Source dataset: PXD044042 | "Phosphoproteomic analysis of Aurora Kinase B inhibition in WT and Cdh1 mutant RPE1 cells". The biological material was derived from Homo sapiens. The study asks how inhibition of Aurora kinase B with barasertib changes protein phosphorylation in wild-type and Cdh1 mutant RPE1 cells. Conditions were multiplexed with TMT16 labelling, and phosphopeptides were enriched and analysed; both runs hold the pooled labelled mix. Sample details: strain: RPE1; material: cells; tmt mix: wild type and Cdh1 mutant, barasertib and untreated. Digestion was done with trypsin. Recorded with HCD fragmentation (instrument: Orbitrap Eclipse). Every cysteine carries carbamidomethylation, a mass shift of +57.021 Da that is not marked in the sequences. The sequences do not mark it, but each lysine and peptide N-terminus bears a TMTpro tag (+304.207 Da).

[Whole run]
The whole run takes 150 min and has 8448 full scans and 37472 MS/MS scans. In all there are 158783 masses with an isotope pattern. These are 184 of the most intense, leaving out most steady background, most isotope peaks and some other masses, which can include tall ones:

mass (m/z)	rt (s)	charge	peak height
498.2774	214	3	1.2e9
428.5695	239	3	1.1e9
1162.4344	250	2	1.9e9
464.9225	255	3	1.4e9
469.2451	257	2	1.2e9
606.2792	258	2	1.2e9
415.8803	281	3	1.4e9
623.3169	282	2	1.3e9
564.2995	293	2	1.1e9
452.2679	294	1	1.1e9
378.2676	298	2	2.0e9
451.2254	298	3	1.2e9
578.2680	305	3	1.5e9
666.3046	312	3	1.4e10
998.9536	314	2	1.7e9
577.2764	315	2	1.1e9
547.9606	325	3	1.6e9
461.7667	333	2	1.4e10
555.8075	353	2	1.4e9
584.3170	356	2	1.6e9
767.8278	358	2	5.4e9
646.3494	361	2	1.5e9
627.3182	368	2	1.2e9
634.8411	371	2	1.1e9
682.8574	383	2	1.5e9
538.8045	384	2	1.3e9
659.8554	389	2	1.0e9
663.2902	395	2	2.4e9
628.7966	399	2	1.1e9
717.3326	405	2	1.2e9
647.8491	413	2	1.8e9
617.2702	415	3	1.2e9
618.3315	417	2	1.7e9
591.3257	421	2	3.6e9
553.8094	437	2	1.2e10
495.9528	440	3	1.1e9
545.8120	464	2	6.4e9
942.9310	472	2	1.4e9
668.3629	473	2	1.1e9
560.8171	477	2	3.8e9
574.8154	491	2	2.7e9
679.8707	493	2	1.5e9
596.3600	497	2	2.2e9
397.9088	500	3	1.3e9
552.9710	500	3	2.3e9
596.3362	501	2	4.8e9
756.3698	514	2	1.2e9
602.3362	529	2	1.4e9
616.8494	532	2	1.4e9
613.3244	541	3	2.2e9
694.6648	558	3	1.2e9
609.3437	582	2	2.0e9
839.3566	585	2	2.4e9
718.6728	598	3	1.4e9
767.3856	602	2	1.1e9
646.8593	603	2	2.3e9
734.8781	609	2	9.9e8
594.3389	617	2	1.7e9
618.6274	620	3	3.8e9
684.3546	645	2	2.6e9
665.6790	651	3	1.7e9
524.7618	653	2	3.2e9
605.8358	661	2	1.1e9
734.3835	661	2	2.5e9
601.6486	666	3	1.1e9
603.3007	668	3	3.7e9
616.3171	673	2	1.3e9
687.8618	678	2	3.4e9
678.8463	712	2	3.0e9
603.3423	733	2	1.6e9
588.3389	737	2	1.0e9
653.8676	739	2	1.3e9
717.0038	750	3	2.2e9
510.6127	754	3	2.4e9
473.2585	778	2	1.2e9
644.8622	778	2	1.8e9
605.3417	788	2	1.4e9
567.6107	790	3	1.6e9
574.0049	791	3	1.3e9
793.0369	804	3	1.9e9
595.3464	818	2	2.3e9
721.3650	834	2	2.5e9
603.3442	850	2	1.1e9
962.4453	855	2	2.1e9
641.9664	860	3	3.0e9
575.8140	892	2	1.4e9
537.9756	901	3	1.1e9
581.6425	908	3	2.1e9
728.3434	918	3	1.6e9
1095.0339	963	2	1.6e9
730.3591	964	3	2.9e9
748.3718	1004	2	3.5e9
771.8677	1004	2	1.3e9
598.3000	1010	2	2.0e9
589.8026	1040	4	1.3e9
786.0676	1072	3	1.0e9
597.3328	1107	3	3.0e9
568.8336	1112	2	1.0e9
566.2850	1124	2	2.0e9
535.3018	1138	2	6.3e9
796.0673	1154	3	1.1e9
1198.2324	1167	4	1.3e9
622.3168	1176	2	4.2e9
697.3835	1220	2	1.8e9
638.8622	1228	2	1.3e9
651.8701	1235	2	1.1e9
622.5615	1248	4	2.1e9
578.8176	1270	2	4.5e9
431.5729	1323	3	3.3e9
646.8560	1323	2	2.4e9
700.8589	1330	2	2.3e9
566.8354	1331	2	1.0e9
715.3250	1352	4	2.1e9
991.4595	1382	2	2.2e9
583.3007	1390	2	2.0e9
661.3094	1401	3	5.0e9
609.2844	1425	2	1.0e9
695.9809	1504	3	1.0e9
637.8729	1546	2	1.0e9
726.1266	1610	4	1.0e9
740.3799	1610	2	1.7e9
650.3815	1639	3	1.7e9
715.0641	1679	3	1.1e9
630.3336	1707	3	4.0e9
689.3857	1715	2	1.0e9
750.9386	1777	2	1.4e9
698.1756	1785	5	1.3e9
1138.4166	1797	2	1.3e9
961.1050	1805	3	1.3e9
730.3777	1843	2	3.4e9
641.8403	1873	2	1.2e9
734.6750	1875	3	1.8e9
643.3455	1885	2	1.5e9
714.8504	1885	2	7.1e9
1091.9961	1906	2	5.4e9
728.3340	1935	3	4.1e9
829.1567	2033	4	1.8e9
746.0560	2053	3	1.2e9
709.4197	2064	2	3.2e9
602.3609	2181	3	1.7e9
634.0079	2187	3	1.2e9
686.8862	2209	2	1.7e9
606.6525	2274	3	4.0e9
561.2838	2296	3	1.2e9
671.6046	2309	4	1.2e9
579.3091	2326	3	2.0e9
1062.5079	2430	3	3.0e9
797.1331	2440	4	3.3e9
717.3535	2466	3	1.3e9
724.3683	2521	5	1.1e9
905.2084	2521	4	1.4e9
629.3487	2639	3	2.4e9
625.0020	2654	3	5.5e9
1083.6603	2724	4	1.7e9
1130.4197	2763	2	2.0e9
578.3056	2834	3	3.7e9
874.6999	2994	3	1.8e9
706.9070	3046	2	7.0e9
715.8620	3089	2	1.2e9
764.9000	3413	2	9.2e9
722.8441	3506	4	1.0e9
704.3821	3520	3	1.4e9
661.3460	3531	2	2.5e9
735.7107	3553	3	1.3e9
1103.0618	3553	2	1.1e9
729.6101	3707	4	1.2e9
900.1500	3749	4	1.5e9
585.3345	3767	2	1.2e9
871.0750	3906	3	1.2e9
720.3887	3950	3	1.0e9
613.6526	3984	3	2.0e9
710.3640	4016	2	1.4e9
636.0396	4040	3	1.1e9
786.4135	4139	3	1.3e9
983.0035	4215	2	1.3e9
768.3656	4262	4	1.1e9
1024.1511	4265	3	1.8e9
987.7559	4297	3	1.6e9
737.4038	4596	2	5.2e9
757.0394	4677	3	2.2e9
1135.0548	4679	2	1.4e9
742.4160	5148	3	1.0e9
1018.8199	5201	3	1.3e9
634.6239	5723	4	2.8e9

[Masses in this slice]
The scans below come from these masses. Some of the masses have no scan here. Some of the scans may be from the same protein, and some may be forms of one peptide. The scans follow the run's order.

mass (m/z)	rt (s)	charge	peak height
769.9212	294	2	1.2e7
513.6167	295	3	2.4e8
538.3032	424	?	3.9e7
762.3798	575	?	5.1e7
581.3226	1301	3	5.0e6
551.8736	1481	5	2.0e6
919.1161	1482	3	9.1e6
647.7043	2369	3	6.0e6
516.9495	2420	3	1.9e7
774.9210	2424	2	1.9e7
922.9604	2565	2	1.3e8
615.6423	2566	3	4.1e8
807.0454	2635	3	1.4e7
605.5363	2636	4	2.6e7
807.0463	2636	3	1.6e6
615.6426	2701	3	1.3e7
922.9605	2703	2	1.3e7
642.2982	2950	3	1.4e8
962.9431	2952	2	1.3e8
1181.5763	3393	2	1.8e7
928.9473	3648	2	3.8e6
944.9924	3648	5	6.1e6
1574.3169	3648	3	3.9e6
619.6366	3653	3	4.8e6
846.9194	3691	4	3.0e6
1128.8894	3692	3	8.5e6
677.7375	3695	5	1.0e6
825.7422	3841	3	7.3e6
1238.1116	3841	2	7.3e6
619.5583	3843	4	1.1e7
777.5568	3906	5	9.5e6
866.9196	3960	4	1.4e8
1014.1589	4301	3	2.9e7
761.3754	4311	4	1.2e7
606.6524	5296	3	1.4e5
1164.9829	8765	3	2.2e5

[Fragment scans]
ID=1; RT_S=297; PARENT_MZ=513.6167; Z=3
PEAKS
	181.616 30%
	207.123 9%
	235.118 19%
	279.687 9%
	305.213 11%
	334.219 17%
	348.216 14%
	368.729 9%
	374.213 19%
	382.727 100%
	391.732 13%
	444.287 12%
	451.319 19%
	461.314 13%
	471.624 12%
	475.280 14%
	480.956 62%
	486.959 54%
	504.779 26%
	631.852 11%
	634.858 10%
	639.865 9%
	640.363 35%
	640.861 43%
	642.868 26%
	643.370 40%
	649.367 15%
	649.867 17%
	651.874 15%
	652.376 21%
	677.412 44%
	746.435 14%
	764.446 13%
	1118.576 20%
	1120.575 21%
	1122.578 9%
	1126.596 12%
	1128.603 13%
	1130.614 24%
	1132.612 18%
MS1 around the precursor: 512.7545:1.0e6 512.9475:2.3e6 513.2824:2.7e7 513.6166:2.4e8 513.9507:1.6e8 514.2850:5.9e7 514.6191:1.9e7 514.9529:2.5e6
Assignments: b2^2 at 279.687 | intact tag at 305.213 | b3^2 at 348.216 | b4-H3PO4^2 at 382.727 | y1 at 451.319 | b1 at 461.314 | prec-H3PO4^3 at 480.956 | y3 at 677.412 | y4-H3PO4 at 746.435 | b4-H3PO4 at 764.446
Possible sequences:
* RPHS(+79.97)PEK, 99%

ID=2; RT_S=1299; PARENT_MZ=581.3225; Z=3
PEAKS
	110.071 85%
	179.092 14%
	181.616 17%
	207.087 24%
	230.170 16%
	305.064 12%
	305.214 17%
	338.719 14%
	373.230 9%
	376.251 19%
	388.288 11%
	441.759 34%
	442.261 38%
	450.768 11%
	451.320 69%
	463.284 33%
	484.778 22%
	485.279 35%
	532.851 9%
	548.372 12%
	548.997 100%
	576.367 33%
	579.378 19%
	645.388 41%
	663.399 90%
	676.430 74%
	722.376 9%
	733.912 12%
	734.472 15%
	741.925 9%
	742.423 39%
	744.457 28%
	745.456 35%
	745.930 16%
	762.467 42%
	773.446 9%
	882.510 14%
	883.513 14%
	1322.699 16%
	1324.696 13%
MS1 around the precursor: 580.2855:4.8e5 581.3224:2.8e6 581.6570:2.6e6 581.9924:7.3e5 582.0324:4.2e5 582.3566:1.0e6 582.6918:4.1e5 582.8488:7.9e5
Assignments: immonium H at 110.071 | int(HS(+79.97)) at 305.064 | intact tag at 305.214 | y3^2 at 338.719 | y4-H3PO4^2 at 373.230 | b1 at 376.251 | y5-H3PO4^2 at 441.759 | y5-H3PO4^2 M+1 at 442.261 | y1 at 451.320 | b2 at 463.284 | b7-H3PO4^2 at 484.778 | a3 at 548.372 | b3 at 576.367 | y2 at 579.378 | b4-H2O at 645.388 | b4 at 663.399 | y3 at 676.430 | a5 at 734.472 | b5-H2O at 744.457 | y4-H3PO4 at 745.456 | b5 at 762.467 | y5-H3PO4 at 882.510 | y5-H3PO4 M+1 at 883.513
Possible sequences:
* ASISVHS(+79.97)PQK, 99%

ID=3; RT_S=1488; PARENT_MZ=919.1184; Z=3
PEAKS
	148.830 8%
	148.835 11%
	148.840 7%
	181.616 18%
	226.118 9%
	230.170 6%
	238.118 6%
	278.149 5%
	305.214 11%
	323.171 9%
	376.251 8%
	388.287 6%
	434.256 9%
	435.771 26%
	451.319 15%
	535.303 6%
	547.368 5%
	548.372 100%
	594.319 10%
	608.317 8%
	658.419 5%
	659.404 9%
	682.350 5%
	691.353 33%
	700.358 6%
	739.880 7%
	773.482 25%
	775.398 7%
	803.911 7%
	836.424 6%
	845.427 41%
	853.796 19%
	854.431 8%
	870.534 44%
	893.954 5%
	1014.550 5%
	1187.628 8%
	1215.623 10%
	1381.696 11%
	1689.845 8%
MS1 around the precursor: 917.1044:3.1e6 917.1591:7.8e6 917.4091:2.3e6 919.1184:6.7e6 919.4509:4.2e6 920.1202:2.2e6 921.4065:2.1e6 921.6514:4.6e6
Assignments: int(PQ) at 226.118 | intact tag at 305.214 | int(PPQ) at 323.171 | b1 at 434.256 | y5^2 at 435.771 | y1 at 451.319 | b2 at 535.303 | y2 at 548.372 | b9^2 at 608.317 | y3-H2O at 658.419 | y3-NH3 at 659.404 | b11-H3PO4^2 at 691.353 | b12-H3PO4^2 at 739.880 | y4 at 773.482 | b13-H3PO4^2 at 775.398 | b14-H3PO4^2 at 803.911 | y5 at 870.534 | b6 at 1014.550 | a9 at 1187.628 | b9 at 1215.623 | b11-H3PO4 at 1381.696
Possible sequences:
* ETPRPEGGSPS(+79.97)PAGT(+79.97)PPQPK, 98%

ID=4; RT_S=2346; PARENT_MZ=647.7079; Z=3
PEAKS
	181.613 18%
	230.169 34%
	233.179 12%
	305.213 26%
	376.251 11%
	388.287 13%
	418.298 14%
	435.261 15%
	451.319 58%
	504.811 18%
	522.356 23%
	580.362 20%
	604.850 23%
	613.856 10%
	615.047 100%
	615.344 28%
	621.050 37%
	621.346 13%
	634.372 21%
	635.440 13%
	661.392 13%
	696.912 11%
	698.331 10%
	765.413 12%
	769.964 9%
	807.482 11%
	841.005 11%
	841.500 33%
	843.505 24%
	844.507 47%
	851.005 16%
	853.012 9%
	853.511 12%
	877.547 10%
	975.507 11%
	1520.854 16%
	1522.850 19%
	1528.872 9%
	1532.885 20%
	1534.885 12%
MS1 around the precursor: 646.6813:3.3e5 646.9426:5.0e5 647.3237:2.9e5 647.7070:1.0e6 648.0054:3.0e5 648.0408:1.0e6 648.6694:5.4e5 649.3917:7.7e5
Assignments: intact tag at 305.213 | b1 at 376.251 | y1 at 451.319 | b4-H3PO4^2 at 504.811 | y2 at 522.356 | b6-H3PO4^2 at 604.850 | prec-H3PO4^3 at 615.047 | y3 at 635.440 | b7-H3PO4^2 at 661.392 | b8-H3PO4^2 at 696.912
Possible sequences:
* AKMS(+79.97)AELAK, 99%

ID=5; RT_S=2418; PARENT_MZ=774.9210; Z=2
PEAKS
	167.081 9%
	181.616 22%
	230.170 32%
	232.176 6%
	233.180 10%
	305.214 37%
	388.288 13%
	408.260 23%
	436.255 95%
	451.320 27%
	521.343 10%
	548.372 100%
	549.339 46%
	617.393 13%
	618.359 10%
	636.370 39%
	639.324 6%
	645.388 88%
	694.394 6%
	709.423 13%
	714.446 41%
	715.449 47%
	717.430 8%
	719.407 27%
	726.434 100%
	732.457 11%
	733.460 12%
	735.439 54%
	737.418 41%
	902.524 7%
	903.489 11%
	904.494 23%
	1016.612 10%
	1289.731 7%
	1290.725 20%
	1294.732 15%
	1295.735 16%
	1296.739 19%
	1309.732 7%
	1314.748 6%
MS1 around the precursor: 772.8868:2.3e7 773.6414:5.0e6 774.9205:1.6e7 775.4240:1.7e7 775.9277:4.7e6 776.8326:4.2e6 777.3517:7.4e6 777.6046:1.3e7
Assignments: intact tag at 305.214 | a1 at 408.260 | b1 at 436.255 | y1 at 451.320 | a2 at 521.343 | y2 at 548.372 | b2 at 549.339 | y3-H3PO4 at 617.393 | b3-H2O at 618.359 | b3 at 636.370 | a4 at 709.423 | y4-H3PO4 at 714.446 | b4-H2O at 719.407 | b4 at 737.418 | y6-H3PO4 at 902.524 | b6-H3PO4 at 903.489
Possible sequences:
* MISTPS(+79.97)PK, 99%

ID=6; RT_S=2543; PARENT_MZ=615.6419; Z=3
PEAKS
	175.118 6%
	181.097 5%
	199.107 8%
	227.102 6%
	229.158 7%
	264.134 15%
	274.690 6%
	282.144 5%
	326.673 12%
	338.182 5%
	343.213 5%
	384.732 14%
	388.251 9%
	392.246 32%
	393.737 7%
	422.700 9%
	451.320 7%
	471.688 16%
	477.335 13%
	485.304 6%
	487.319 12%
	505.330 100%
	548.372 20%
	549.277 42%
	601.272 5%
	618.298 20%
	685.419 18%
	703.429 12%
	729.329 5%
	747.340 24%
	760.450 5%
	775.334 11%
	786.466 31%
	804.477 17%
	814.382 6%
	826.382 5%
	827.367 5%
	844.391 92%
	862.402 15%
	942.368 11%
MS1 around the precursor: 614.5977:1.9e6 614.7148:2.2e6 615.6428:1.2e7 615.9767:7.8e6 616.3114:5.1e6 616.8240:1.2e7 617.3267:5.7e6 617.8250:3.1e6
Assignments: y1 at 175.118 | int(PT-H2O) at 181.097 | int(PT) at 199.107 | int(PE) at 227.102 | y2 at 338.182 | b1 at 392.246 | y7-H3PO4^2 at 422.700 | y7^2 at 471.688 | a2 at 477.335 | b2-H2O at 487.319 | b2 at 505.330 | y4 at 549.277 | y5-H3PO4 at 618.298 | b4-H2O at 685.419 | b4 at 703.429 | y6-H3PO4 at 747.340 | b5-H2O at 786.466 | b5 at 804.477 | y7-H3PO4 at 844.391 | y7 at 942.368
Possible sequences:
* SLPTTVPES(+79.97)PNYR, 99%

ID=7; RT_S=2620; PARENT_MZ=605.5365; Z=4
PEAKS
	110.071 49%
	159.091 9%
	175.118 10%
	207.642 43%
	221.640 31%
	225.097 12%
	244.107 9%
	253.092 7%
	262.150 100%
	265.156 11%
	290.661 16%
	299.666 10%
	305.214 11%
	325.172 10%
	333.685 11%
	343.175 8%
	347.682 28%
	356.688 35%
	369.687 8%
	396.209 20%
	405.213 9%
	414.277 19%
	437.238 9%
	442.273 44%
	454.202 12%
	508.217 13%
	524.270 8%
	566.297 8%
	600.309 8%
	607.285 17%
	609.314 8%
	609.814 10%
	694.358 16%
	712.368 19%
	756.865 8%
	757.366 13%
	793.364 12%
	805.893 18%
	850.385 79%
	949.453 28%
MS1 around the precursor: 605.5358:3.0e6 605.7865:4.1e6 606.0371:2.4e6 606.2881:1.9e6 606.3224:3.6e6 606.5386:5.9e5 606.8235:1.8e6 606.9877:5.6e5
Assignments: immonium H at 110.071 | immonium W at 159.091 | y1 at 175.118 | b1^2 at 221.640 | int(SH) at 225.097 | int(GW) at 244.107 | y2 at 262.150 | b2^2 at 265.156 | b3-H3PO4^2 at 299.666 | intact tag at 305.214 | int(VGW) at 343.175 | b4-H3PO4^2 at 356.688 | b5-H3PO4^2 at 405.213 | a1 at 414.277 | int(PPLE) at 437.238 | b1 at 442.273 | b5^2 at 454.202 | y4 at 508.217 | int(PPLES) at 524.270 | y5 at 607.285 | b4-H3PO4 at 712.368 | y13^2 at 756.865 | y13^2 M+1 at 757.366 | y6 at 793.364 | y7 at 850.385 | y8 at 949.453
Possible sequences:
* HSS(+79.97)NPPLESHVGWVMDSR, 90%
* HS(+79.97)SNPPLESHVGWVMDSR, 5%

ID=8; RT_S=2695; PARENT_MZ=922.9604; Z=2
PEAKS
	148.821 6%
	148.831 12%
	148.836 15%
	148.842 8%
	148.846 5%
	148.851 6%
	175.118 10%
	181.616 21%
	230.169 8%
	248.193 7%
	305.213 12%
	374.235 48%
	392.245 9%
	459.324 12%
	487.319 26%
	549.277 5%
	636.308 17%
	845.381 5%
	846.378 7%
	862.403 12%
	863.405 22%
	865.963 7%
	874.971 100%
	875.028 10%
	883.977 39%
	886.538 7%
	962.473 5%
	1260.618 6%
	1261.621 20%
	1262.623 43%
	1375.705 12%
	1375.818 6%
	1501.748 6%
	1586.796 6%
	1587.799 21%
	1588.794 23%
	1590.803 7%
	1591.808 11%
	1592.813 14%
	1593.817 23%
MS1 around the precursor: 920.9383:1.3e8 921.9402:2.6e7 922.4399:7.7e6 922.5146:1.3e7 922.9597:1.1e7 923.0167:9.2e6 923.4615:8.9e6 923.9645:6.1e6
Assignments: y1 at 175.118 | intact tag at 305.213 | b2-H3PO4 at 487.319 | y4 at 549.277 | y5 at 636.308 | y7-NH3 at 845.381 | y7 at 862.403 | y11 at 1260.618
Possible sequences:
* S(+79.97)LPTTVPESPNYR, 90%

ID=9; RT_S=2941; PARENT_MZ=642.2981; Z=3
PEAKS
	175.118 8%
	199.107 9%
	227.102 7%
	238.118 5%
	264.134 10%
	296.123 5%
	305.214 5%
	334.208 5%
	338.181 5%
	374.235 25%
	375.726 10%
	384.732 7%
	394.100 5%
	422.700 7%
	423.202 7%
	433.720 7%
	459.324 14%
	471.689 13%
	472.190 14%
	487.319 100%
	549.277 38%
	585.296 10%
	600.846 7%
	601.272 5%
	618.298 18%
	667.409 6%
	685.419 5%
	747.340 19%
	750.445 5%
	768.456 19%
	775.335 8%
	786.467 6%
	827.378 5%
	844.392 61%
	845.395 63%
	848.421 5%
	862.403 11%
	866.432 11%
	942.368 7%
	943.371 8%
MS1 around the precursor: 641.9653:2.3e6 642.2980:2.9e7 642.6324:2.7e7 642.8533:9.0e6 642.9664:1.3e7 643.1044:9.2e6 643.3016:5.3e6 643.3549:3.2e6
Relative to scan 8, this peptide measures about 79.97 Da heavier. Recurring here: scan 8's y1 and y4. Shifted by that mass: scan 8's y7 to 942.368.
Assignments: y1 at 175.118 | int(PT) at 199.107 | int(PE) at 227.102 | intact tag at 305.214 | y2 at 338.181 | int(PES(+79.97)) at 394.100 | y7-H3PO4^2 at 422.700 | y7^2 at 471.689 | y7^2 M+1 at 472.190 | b2-H3PO4 at 487.319 | y4 at 549.277 | b2 at 585.296 | y5-H3PO4 at 618.298 | b4-H3PO4 at 685.419 | y6-H3PO4 at 747.340 | b5-H3PO4 at 786.467 | y7-H3PO4 at 844.392 | y7-H3PO4 M+1 at 845.395 | b5-H2O at 866.432 | y7 at 942.368 | y7 M+1 at 943.371
Possible sequences:
* S(+79.97)LPTTVPES(+79.97)PNYR, 98%

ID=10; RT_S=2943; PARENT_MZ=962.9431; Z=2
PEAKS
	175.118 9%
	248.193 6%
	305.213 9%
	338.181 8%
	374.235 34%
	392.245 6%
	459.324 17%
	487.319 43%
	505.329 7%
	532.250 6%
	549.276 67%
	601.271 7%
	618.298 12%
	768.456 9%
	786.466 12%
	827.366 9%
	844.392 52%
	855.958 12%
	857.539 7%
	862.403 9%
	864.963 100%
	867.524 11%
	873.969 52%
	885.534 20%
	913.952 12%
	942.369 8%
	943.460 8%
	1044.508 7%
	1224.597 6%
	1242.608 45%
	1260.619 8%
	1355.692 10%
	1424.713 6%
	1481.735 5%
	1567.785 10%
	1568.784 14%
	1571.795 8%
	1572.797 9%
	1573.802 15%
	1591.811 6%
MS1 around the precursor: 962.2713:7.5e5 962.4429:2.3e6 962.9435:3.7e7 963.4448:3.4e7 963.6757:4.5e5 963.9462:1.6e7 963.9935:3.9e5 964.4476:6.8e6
Same neutral mass as scan 9, at another charge and at about the same time. Recurring here: scan 9's y1, y2, y4 and y7.
Assignments: y1 at 175.118 | intact tag at 305.213 | y2 at 338.181 | b2-H3PO4 at 487.319 | y4-NH3 at 532.250 | y4 at 549.276 | y5-H3PO4 at 618.298 | b5-H3PO4 at 786.466 | y7-H3PO4 at 844.392 | b6-H3PO4 at 885.534 | prec-H3PO4^2 at 913.952 | y7 at 942.369 | y8-H3PO4 at 943.460 | y9-H3PO4 at 1044.508 | y11-H3PO4 at 1242.608 | y12-H3PO4 at 1355.692
Possible sequences:
* S(+79.97)LPTTVPES(+79.97)PNYR, 98%

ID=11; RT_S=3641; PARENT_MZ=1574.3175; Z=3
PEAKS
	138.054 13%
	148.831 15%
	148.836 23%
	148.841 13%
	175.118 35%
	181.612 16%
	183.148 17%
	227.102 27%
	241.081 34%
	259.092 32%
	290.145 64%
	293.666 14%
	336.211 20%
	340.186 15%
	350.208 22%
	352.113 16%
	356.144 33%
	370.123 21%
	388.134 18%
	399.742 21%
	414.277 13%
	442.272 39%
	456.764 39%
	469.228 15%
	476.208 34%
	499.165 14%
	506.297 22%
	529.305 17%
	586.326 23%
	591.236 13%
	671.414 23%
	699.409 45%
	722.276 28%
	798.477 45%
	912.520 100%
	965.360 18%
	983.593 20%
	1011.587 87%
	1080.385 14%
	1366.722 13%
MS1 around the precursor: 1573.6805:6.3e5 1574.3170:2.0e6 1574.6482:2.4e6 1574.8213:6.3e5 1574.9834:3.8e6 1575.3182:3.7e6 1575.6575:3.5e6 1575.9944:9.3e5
Assignments: y1 at 175.118 | int(PE) at 227.102 | int(EE-H2O) at 241.081 | int(EE) at 259.092 | y2 at 290.145 | b3^2 at 293.666 | int(EPI) at 340.186 | b4^2 at 350.208 | int(PEE) at 356.144 | int(EEE-H2O) at 370.123 | int(EEE) at 388.134 | b5^2 at 399.742 | a1 at 414.277 | b1 at 442.272 | b6^2 at 456.764 | int(EEPI) at 469.228 | y4 at 476.208 | b7^2 at 506.297 | b2 at 529.305 | b3 at 586.326 | y5 at 591.236 | a4 at 671.414 | b4 at 699.409 | y6 at 722.276 | b5 at 798.477 | b6 at 912.520 | y8 at 965.360 | a7 at 983.593 | b7 at 1011.587 | y9 at 1080.385 | b10 at 1366.722
Possible sequences:
* HSGLVNVPEEPIEEEEEEEEEEEEEEEEDQDMDADDR, 90%

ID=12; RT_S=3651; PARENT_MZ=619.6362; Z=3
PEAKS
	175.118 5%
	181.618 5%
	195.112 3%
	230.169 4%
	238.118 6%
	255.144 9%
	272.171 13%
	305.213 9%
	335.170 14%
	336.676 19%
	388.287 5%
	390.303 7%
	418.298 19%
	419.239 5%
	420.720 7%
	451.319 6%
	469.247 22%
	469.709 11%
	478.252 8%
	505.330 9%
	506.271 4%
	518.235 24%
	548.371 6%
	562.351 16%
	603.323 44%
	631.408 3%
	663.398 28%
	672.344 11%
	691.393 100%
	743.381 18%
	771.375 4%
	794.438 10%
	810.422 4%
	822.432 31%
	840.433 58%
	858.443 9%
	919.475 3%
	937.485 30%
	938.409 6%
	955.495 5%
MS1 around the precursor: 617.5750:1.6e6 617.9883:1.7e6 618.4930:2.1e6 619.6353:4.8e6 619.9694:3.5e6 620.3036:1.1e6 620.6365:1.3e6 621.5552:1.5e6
Assignments: y1 at 175.118 | int(PP) at 195.112 | y2-NH3 at 255.144 | y2 at 272.171 | intact tag at 305.213 | y6-H3PO4^2 at 336.676 | a1 at 390.303 | b1 at 418.298 | y3 at 419.239 | y8-H3PO4^2 at 420.720 | y9-H3PO4^2 at 469.247 | y8^2 at 469.709 | b2 at 505.330 | y4 at 506.271 | y9^2 at 518.235 | b3 at 562.351 | y5 at 603.323 | a4 at 663.398 | y6-H3PO4 at 672.344 | b4 at 691.393 | y7-H3PO4 at 743.381 | a5 at 794.438 | b5 at 822.432 | y8-H3PO4 at 840.433 | y9-H3PO4 at 937.485 | y8 at 938.409
Possible sequences:
* LSGEMPPAS(+79.97)PSFPR, 99%

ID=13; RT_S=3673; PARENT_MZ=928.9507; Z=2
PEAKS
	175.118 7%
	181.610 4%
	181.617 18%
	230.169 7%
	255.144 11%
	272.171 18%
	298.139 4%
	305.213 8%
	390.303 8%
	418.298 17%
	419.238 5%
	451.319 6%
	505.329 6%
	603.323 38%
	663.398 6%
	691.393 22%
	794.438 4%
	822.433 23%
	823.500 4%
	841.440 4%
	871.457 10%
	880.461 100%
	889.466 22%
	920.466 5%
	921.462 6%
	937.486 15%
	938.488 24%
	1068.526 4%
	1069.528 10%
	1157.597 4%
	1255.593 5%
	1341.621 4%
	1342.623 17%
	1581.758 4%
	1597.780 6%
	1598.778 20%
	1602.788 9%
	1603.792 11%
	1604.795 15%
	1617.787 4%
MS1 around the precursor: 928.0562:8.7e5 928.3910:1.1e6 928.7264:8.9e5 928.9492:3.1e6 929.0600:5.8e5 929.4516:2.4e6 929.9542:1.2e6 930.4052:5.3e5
Same neutral mass as scan 12, at another charge and at about the same time. The peaks in common include scan 12's b1, b2, b4, b5, y1, y2, y3 and y5.
Assignments: y1 at 175.118 | y2-NH3 at 255.144 | y2 at 272.171 | intact tag at 305.213 | a1 at 390.303 | b1 at 418.298 | y3 at 419.238 | b2 at 505.329 | y5 at 603.323 | a4 at 663.398 | b4 at 691.393 | a5 at 794.438 | b5 at 822.433 | y9-H3PO4 at 937.486 | y10-H3PO4 at 1068.526 | y13-H3PO4 at 1341.621
Possible sequences:
* LSGEMPPAS(+79.97)PSFPR, 99%

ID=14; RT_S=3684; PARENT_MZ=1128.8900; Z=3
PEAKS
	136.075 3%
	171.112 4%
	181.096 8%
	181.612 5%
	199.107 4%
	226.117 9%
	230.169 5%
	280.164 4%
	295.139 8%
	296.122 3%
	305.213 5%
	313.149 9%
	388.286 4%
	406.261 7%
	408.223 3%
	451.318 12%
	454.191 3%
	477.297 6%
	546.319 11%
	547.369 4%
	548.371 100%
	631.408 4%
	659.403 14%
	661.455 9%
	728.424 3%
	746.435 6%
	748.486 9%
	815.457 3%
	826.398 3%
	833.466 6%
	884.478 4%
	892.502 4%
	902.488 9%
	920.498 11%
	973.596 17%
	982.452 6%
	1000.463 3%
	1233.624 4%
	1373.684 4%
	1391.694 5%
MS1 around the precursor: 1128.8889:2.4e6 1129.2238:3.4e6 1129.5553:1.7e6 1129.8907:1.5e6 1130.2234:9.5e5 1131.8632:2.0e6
Assignments: immonium Y at 136.075 | int(TP-CO) at 171.112 | int(TP-H2O) at 181.096 | int(TP) at 199.107 | int(PQ) at 226.117 | int(PQS-H2O) at 295.139 | intact tag at 305.213 | int(PQS) at 313.149 | b1 at 406.261 | y1 at 451.318 | b2 at 477.297 | b3-H3PO4 at 546.319 | y2 at 548.371 | b4-H3PO4 at 659.403 | y3 at 661.455 | b5-H3PO4 at 746.435 | y4 at 748.486 | b5-H2O at 826.398 | b6-H3PO4 at 833.466 | b7-H3PO4 at 920.498 | y6 at 973.596 | b7-H2O at 1000.463 | b10-H3PO4 at 1233.624 | b12-H3PO4 at 1391.694
Possible sequences:
* TAS(+79.97)ISSSPSEGTPTVGSYGCTPQSLPK, 95%

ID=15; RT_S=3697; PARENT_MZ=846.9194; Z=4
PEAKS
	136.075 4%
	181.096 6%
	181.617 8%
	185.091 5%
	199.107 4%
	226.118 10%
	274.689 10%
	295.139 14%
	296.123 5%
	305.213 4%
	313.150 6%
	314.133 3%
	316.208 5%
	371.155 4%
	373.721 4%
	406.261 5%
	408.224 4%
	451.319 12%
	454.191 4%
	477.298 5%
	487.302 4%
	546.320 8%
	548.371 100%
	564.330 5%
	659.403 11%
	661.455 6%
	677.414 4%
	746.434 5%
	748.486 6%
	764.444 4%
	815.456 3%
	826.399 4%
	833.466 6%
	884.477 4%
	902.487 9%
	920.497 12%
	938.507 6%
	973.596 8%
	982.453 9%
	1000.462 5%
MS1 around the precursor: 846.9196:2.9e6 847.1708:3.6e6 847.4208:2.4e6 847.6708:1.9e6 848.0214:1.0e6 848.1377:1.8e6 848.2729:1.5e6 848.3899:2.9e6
Assignments: immonium Y at 136.075 | int(PT-H2O) at 181.096 | int(SP) at 185.091 | int(PT) at 199.107 | int(PQ) at 226.118 | y2^2 at 274.689 | int(PQS-H2O) at 295.139 | int(PSE-H2O) at 296.123 | intact tag at 305.213 | int(PQS) at 313.150 | int(PSE) at 314.133 | int(PSEG) at 371.155 | b1 at 406.261 | y1 at 451.319 | b2 at 477.298 | y6^2 at 487.302 | b3-H2O at 546.320 | y2 at 548.371 | b3 at 564.330 | b4-H2O at 659.403 | y3 at 661.455 | b4 at 677.414 | b5-H2O at 746.434 | y4 at 748.486 | b5 at 764.444 | b6-H2O at 833.466 | b7-H2O at 920.497 | b7 at 938.507 | y6 at 973.596
Possible sequences:
* TASISSSPSEGT(+79.97)PTVGSYGCTPQSLPK, 20%
* TASISSSPSEGTPTVGSYGCT(+79.97)PQSLPK, 15%
* TASISSS(+79.97)PSEGTPTVGSYGCTPQSLPK, 10%
* TASISSSPSEGTPTVGS(+79.97)YGCTPQSLPK, 10%
* none of these, 45%

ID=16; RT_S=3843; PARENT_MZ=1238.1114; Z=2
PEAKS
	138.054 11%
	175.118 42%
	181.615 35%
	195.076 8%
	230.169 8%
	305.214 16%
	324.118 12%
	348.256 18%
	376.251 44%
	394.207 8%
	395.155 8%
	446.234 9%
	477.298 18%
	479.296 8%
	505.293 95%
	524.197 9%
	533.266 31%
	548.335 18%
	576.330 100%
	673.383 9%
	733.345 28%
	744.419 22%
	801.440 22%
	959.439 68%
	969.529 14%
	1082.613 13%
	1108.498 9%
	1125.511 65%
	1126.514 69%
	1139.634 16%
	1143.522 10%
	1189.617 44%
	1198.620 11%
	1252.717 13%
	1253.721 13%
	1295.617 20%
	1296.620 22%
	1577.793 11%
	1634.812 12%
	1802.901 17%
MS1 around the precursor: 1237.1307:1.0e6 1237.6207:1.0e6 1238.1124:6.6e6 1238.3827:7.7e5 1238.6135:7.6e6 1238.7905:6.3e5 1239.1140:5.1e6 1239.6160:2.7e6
Assignments: y1 at 175.118 | intact tag at 305.214 | a1 at 348.256 | b1 at 376.251 | int(PAGPA) at 394.207 | y4 at 446.234 | a2 at 477.298 | b2 at 505.293 | y5 at 533.266 | a3 at 548.335 | b3 at 576.330 | b4 at 673.383 | y7 at 733.345 | b5 at 744.419 | b6 at 801.440 | y9 at 959.439 | b8 at 969.529 | b9 at 1082.613 | y11-H3PO4 at 1125.511 | y11-H3PO4 M+1 at 1126.514 | b10 at 1139.634 | b11 at 1252.717 | b11 M+1 at 1253.721 | y13-H3PO4 at 1295.617 | y13-H3PO4 M+1 at 1296.620
Possible sequences:
* AEAPAGPALGLPS(+79.97)PEAESGVDR, 99%

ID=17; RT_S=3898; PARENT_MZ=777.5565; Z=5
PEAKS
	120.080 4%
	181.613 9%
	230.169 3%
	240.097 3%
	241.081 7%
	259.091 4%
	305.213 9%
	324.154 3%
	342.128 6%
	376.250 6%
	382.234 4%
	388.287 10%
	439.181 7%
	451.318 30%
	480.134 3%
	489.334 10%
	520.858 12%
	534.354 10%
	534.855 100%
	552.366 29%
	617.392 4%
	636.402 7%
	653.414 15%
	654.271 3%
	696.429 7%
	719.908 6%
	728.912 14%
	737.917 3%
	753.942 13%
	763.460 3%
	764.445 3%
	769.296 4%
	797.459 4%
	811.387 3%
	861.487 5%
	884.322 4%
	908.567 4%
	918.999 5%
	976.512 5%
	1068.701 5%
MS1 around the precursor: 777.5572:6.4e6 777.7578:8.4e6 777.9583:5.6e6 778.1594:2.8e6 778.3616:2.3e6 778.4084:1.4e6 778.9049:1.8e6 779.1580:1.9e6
Assignments: immonium F at 120.080 | int(EE-H2O) at 241.081 | int(EE) at 259.091 | intact tag at 305.213 | int(PPE) at 324.154 | int(PED) at 342.128 | b1 at 376.250 | y4-H2O^2 at 382.234 | int(PPED) at 439.181 | y1 at 451.318 | b2 at 489.334 | y2-H2O at 534.354 | b4^2 at 534.855 | y2 at 552.366 | b3 at 636.402 | y3 at 653.414 | int(PPEDSQ) at 654.271 | b7^2 at 696.429 | b8^2 at 753.942 | y4-H2O at 763.460 | y4-NH3 at 764.445 | b9^2 at 797.459 | b10^2 at 861.487 | b11^2 at 918.999 | b12^2 at 976.512 | b4 at 1068.701
Possible sequences:
* ALFKPPEDSQDDES(+79.97)DS(+79.97)DAEEEQTTK, 95%

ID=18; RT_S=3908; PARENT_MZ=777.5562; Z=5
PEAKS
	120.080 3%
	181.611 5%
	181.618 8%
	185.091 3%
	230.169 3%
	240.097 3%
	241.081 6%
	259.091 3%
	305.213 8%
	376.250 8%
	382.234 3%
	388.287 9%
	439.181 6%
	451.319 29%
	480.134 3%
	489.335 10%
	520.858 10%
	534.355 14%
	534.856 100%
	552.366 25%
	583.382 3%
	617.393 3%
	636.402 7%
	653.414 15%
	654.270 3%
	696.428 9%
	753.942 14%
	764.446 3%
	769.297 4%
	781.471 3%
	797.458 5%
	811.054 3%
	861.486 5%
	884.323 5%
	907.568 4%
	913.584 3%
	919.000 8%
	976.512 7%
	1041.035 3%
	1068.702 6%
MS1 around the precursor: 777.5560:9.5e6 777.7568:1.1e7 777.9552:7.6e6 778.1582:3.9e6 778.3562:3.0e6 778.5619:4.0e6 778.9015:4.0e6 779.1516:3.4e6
The same precursor as scan 17 and at about the same time. The peaks in common include scan 17's b8^2, b9^2, b10^2, b11^2, b12^2, y1, y2 and y3.
Assignments: immonium F at 120.080 | int(EE-H2O) at 241.081 | int(EE) at 259.091 | intact tag at 305.213 | b1 at 376.250 | y4-H2O^2 at 382.234 | int(PPED) at 439.181 | y1 at 451.319 | b2 at 489.335 | y2-H2O at 534.355 | b4^2 at 534.856 | y2 at 552.366 | b5^2 at 583.382 | b3 at 636.402 | y3 at 653.414 | int(PPEDSQ) at 654.270 | b7^2 at 696.428 | b8^2 at 753.942 | y4-NH3 at 764.446 | y4 at 781.471 | b9^2 at 797.458 | b10^2 at 861.486 | b11^2 at 919.000 | b12^2 at 976.512 | b13^2 at 1041.035 | b4 at 1068.702
Possible sequences:
* ALFKPPEDSQDDES(+79.97)DS(+79.97)DAEEEQTTK, 99%

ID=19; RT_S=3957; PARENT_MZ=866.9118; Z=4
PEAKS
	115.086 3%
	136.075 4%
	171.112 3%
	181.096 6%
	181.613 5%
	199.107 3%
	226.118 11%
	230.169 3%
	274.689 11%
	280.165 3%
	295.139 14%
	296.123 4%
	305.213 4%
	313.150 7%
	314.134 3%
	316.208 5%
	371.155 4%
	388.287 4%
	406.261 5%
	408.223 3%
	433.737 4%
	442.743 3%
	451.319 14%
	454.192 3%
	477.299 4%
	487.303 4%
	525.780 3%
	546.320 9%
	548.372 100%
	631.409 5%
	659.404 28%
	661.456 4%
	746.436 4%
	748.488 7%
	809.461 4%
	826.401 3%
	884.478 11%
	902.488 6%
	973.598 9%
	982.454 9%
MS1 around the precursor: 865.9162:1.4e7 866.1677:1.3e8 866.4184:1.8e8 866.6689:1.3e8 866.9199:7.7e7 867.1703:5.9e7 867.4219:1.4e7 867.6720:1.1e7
Assignments: immonium Y at 136.075 | int(TP-CO) at 171.112 | int(TP-H2O) at 181.096 | int(TP) at 199.107 | int(PQ) at 226.118 | y2^2 at 274.689 | int(PQS-H2O) at 295.139 | int(PSE-H2O) at 296.123 | intact tag at 305.213 | int(PQS) at 313.150 | int(PSE) at 314.134 | int(PSEG) at 371.155 | b1 at 406.261 | y1 at 451.319 | b2 at 477.299 | y6^2 at 487.303 | b3-H3PO4 at 546.320 | y2 at 548.372 | b4-H3PO4 at 659.404 | y3 at 661.456 | b5-H3PO4 at 746.436 | y4 at 748.488 | b5-H2O at 826.401 | y6 at 973.598
Possible sequences:
* TAS(+79.97)ISSS(+79.97)PSEGTPTVGSYGCTPQSLPK, 45%
* TAS(+79.97)ISS(+79.97)SPSEGTPTVGSYGCTPQSLPK, 10%
* TAS(+79.97)ISSSPSEGT(+79.97)PTVGSYGCTPQSLPK, 10%
* TAS(+79.97)ISSSPSEGTPTVGSYGCT(+79.97)PQSLPK, 5%
* none of these, 30%

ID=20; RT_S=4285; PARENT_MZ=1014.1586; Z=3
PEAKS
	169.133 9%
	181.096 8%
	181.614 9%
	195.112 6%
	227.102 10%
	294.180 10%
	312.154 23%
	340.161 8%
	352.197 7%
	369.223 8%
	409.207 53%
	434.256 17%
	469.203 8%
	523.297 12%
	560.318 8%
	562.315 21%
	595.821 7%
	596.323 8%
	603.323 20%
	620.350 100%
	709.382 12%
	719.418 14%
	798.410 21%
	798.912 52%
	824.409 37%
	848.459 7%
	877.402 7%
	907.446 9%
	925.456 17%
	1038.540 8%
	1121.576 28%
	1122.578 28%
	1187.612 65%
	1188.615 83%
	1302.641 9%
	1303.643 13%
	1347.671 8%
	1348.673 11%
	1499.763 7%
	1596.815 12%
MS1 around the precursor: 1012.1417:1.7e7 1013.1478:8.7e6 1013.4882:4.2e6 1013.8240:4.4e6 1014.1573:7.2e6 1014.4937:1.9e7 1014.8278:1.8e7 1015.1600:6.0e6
Assignments: int(PP) at 195.112 | int(PE) at 227.102 | int(PPV) at 294.180 | int(PVD) at 312.154 | int(PNQ) at 340.161 | y3-NH3 at 352.197 | y3 at 369.223 | int(PPVD) at 409.207 | b1 at 434.256 | int(PNQE) at 469.203 | y5 at 523.297 | b2 at 562.315 | y6-NH3 at 603.323 | y6 at 620.350 | b3 at 709.382 | y7 at 719.418 | y15^2 at 798.410 | b4 at 824.409 | y8 at 848.459 | b5-H2O at 907.446 | b5 at 925.456 | b6 at 1038.540 | b7-H3PO4 at 1121.576 | b7-H3PO4 M+1 at 1122.578 | y11 at 1187.612 | y11 M+1 at 1188.615 | y12 at 1302.641 | y12 M+1 at 1303.643 | b9-H3PO4 at 1347.671 | b9-H3PO4 M+1 at 1348.673
Possible sequences:
* EQFDTLT(+79.97)PEPPVDPNQEVPPGPPR, 99%

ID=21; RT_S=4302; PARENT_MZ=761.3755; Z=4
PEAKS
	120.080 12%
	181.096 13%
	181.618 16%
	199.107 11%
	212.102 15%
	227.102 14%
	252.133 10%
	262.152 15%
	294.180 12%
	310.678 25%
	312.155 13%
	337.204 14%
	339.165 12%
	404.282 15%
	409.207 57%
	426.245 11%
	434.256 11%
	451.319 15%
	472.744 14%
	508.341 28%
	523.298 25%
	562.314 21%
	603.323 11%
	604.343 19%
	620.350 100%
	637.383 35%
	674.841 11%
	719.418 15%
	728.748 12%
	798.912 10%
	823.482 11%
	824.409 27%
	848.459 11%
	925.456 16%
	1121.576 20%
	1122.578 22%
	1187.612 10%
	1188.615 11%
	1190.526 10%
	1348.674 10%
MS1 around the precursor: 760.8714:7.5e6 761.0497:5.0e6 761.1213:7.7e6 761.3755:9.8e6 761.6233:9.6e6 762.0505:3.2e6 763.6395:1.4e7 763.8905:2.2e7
Assignments: immonium F at 120.080 | int(PE-CO) at 199.107 | int(PN) at 212.102 | int(PE) at 227.102 | int(PPG) at 252.133 | y5^2 at 262.152 | int(PPV) at 294.180 | y6^2 at 310.678 | int(PVD) at 312.155 | int(PPVD) at 409.207 | y4 at 426.245 | b1 at 434.256 | y5 at 523.298 | b2 at 562.314 | y6-NH3 at 603.323 | y6 at 620.350 | y7 at 719.418 | b4 at 824.409 | y8 at 848.459 | b5 at 925.456 | b7-H3PO4 at 1121.576 | b7-H3PO4 M+1 at 1122.578 | y11 at 1187.612 | y11 M+1 at 1188.615
Possible sequences:
* EQFDTLT(+79.97)PEPPVDPNQEVPPGPPR as its M+2 isotope, 90%

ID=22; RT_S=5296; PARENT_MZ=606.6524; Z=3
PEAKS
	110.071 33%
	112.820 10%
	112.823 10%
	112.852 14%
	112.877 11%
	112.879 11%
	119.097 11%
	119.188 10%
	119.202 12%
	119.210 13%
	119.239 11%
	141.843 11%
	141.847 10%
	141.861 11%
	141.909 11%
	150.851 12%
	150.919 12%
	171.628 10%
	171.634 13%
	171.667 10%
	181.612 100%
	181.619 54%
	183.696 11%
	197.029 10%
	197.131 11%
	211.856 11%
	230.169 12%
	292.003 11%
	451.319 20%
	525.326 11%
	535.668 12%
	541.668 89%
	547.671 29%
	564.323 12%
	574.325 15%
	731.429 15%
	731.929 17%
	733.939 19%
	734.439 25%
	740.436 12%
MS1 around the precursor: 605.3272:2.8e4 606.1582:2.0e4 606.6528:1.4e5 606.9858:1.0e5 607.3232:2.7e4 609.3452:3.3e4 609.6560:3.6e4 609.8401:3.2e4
Assignments: none made
Possible sequences: not identified

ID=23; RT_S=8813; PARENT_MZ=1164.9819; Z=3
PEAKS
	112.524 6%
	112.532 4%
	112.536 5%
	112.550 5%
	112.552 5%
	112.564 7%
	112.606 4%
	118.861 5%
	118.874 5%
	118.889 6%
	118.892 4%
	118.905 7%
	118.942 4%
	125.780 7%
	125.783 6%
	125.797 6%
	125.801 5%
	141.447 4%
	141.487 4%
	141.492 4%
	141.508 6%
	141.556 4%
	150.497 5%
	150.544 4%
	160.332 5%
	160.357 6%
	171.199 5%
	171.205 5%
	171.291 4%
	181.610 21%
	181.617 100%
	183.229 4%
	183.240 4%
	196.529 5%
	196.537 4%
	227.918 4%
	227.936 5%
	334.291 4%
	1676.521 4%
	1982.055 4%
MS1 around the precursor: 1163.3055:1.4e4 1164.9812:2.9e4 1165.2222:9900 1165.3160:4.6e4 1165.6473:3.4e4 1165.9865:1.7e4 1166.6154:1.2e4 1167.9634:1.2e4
Assignments: none made
Possible sequences: none found

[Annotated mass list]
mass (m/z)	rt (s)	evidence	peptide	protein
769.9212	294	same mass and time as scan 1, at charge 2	RPHS(+79.97)PEK	NCBP3
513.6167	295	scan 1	RPHS(+79.97)PEK	NCBP3
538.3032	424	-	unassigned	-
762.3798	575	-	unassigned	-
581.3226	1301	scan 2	ASISVHS(+79.97)PQK	AKAP10
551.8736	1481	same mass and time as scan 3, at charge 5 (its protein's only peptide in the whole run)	ETPRPEGGSPS(+79.97)PAGT(+79.97)PPQPK	JPH2 (rests on one peptide)
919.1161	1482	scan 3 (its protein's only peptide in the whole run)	ETPRPEGGSPS(+79.97)PAGT(+79.97)PPQPK	JPH2 (rests on one peptide)
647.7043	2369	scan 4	AKMS(+79.97)AELAK	LARP1
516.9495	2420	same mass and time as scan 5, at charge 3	MISTPS(+79.97)PK	NCBP3
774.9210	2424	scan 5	MISTPS(+79.97)PK	NCBP3
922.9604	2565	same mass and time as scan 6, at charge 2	SLPTTVPES(+79.97)PNYR	LARP1
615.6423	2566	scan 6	SLPTTVPES(+79.97)PNYR	LARP1
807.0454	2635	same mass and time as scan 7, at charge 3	HSS(+79.97)NPPLESHVGWVMDSR (site uncertain)	LARP1
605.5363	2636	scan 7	HSS(+79.97)NPPLESHVGWVMDSR (site uncertain)	LARP1
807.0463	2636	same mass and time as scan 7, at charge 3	HSS(+79.97)NPPLESHVGWVMDSR (site uncertain)	LARP1
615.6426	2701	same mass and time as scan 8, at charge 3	S(+79.97)LPTTVPESPNYR	LARP1
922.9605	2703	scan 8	S(+79.97)LPTTVPESPNYR	LARP1
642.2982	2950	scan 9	S(+79.97)LPTTVPES(+79.97)PNYR	LARP1
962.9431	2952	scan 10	S(+79.97)LPTTVPES(+79.97)PNYR	LARP1
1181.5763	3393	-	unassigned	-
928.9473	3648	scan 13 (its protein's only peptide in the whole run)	LSGEMPPAS(+79.97)PSFPR	L3MBTL3 (rests on one peptide)
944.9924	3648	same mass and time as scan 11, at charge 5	HSGLVNVPEEPIEEEEEEEEEEEEEEEEDQDMDADDR	NCBP3
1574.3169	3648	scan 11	HSGLVNVPEEPIEEEEEEEEEEEEEEEEDQDMDADDR	NCBP3
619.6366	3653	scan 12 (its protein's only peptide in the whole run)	LSGEMPPAS(+79.97)PSFPR	L3MBTL3 (rests on one peptide)
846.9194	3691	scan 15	TASISSSPSEGT(+79.97)PTVGSYGCTPQSLPK (only a guess)	LARP1, if the peptide is right
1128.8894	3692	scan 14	TAS(+79.97)ISSSPSEGTPTVGSYGCTPQSLPK	LARP1
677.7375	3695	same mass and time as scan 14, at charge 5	TAS(+79.97)ISSSPSEGTPTVGSYGCTPQSLPK	LARP1
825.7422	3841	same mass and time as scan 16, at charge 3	AEAPAGPALGLPS(+79.97)PEAESGVDR	NCBP3
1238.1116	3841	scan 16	AEAPAGPALGLPS(+79.97)PEAESGVDR	NCBP3
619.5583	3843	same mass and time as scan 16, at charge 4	AEAPAGPALGLPS(+79.97)PEAESGVDR	NCBP3
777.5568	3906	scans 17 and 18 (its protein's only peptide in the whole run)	ALFKPPEDSQDDES(+79.97)DS(+79.97)DAEEEQTTK	THOC5 (rests on one peptide)
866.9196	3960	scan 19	TAS(+79.97)ISSS(+79.97)PSEGTPTVGSYGCTPQSLPK (only a guess)	LARP1, if the peptide is right
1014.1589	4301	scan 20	EQFDTLT(+79.97)PEPPVDPNQEVPPGPPR	LARP1
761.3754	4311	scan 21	EQFDTLT(+79.97)PEPPVDPNQEVPPGPPR as its M+2 isotope	LARP1
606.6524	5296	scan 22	unassigned	-
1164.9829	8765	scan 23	unassigned	-

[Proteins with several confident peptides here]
- Scans 1, 5, 11 and 16: 4 peptides of Nuclear cap-binding protein subunit 3 (NCBP3, Q53F19). These scans cover residues 13-34, 332-368, 410-417 and 497-503 of its 620 residues.
- Scans 4, 6, 7, 8, 9, 10, 14, 20 and 21: 5 peptides of La-related protein 1 (LARP1, Q6PKG0). These scans cover residues 669-677, 718-741, 766-778, 822-839 and 845-871 of its 1096 residues. Scans 15 and 19 may belong here too.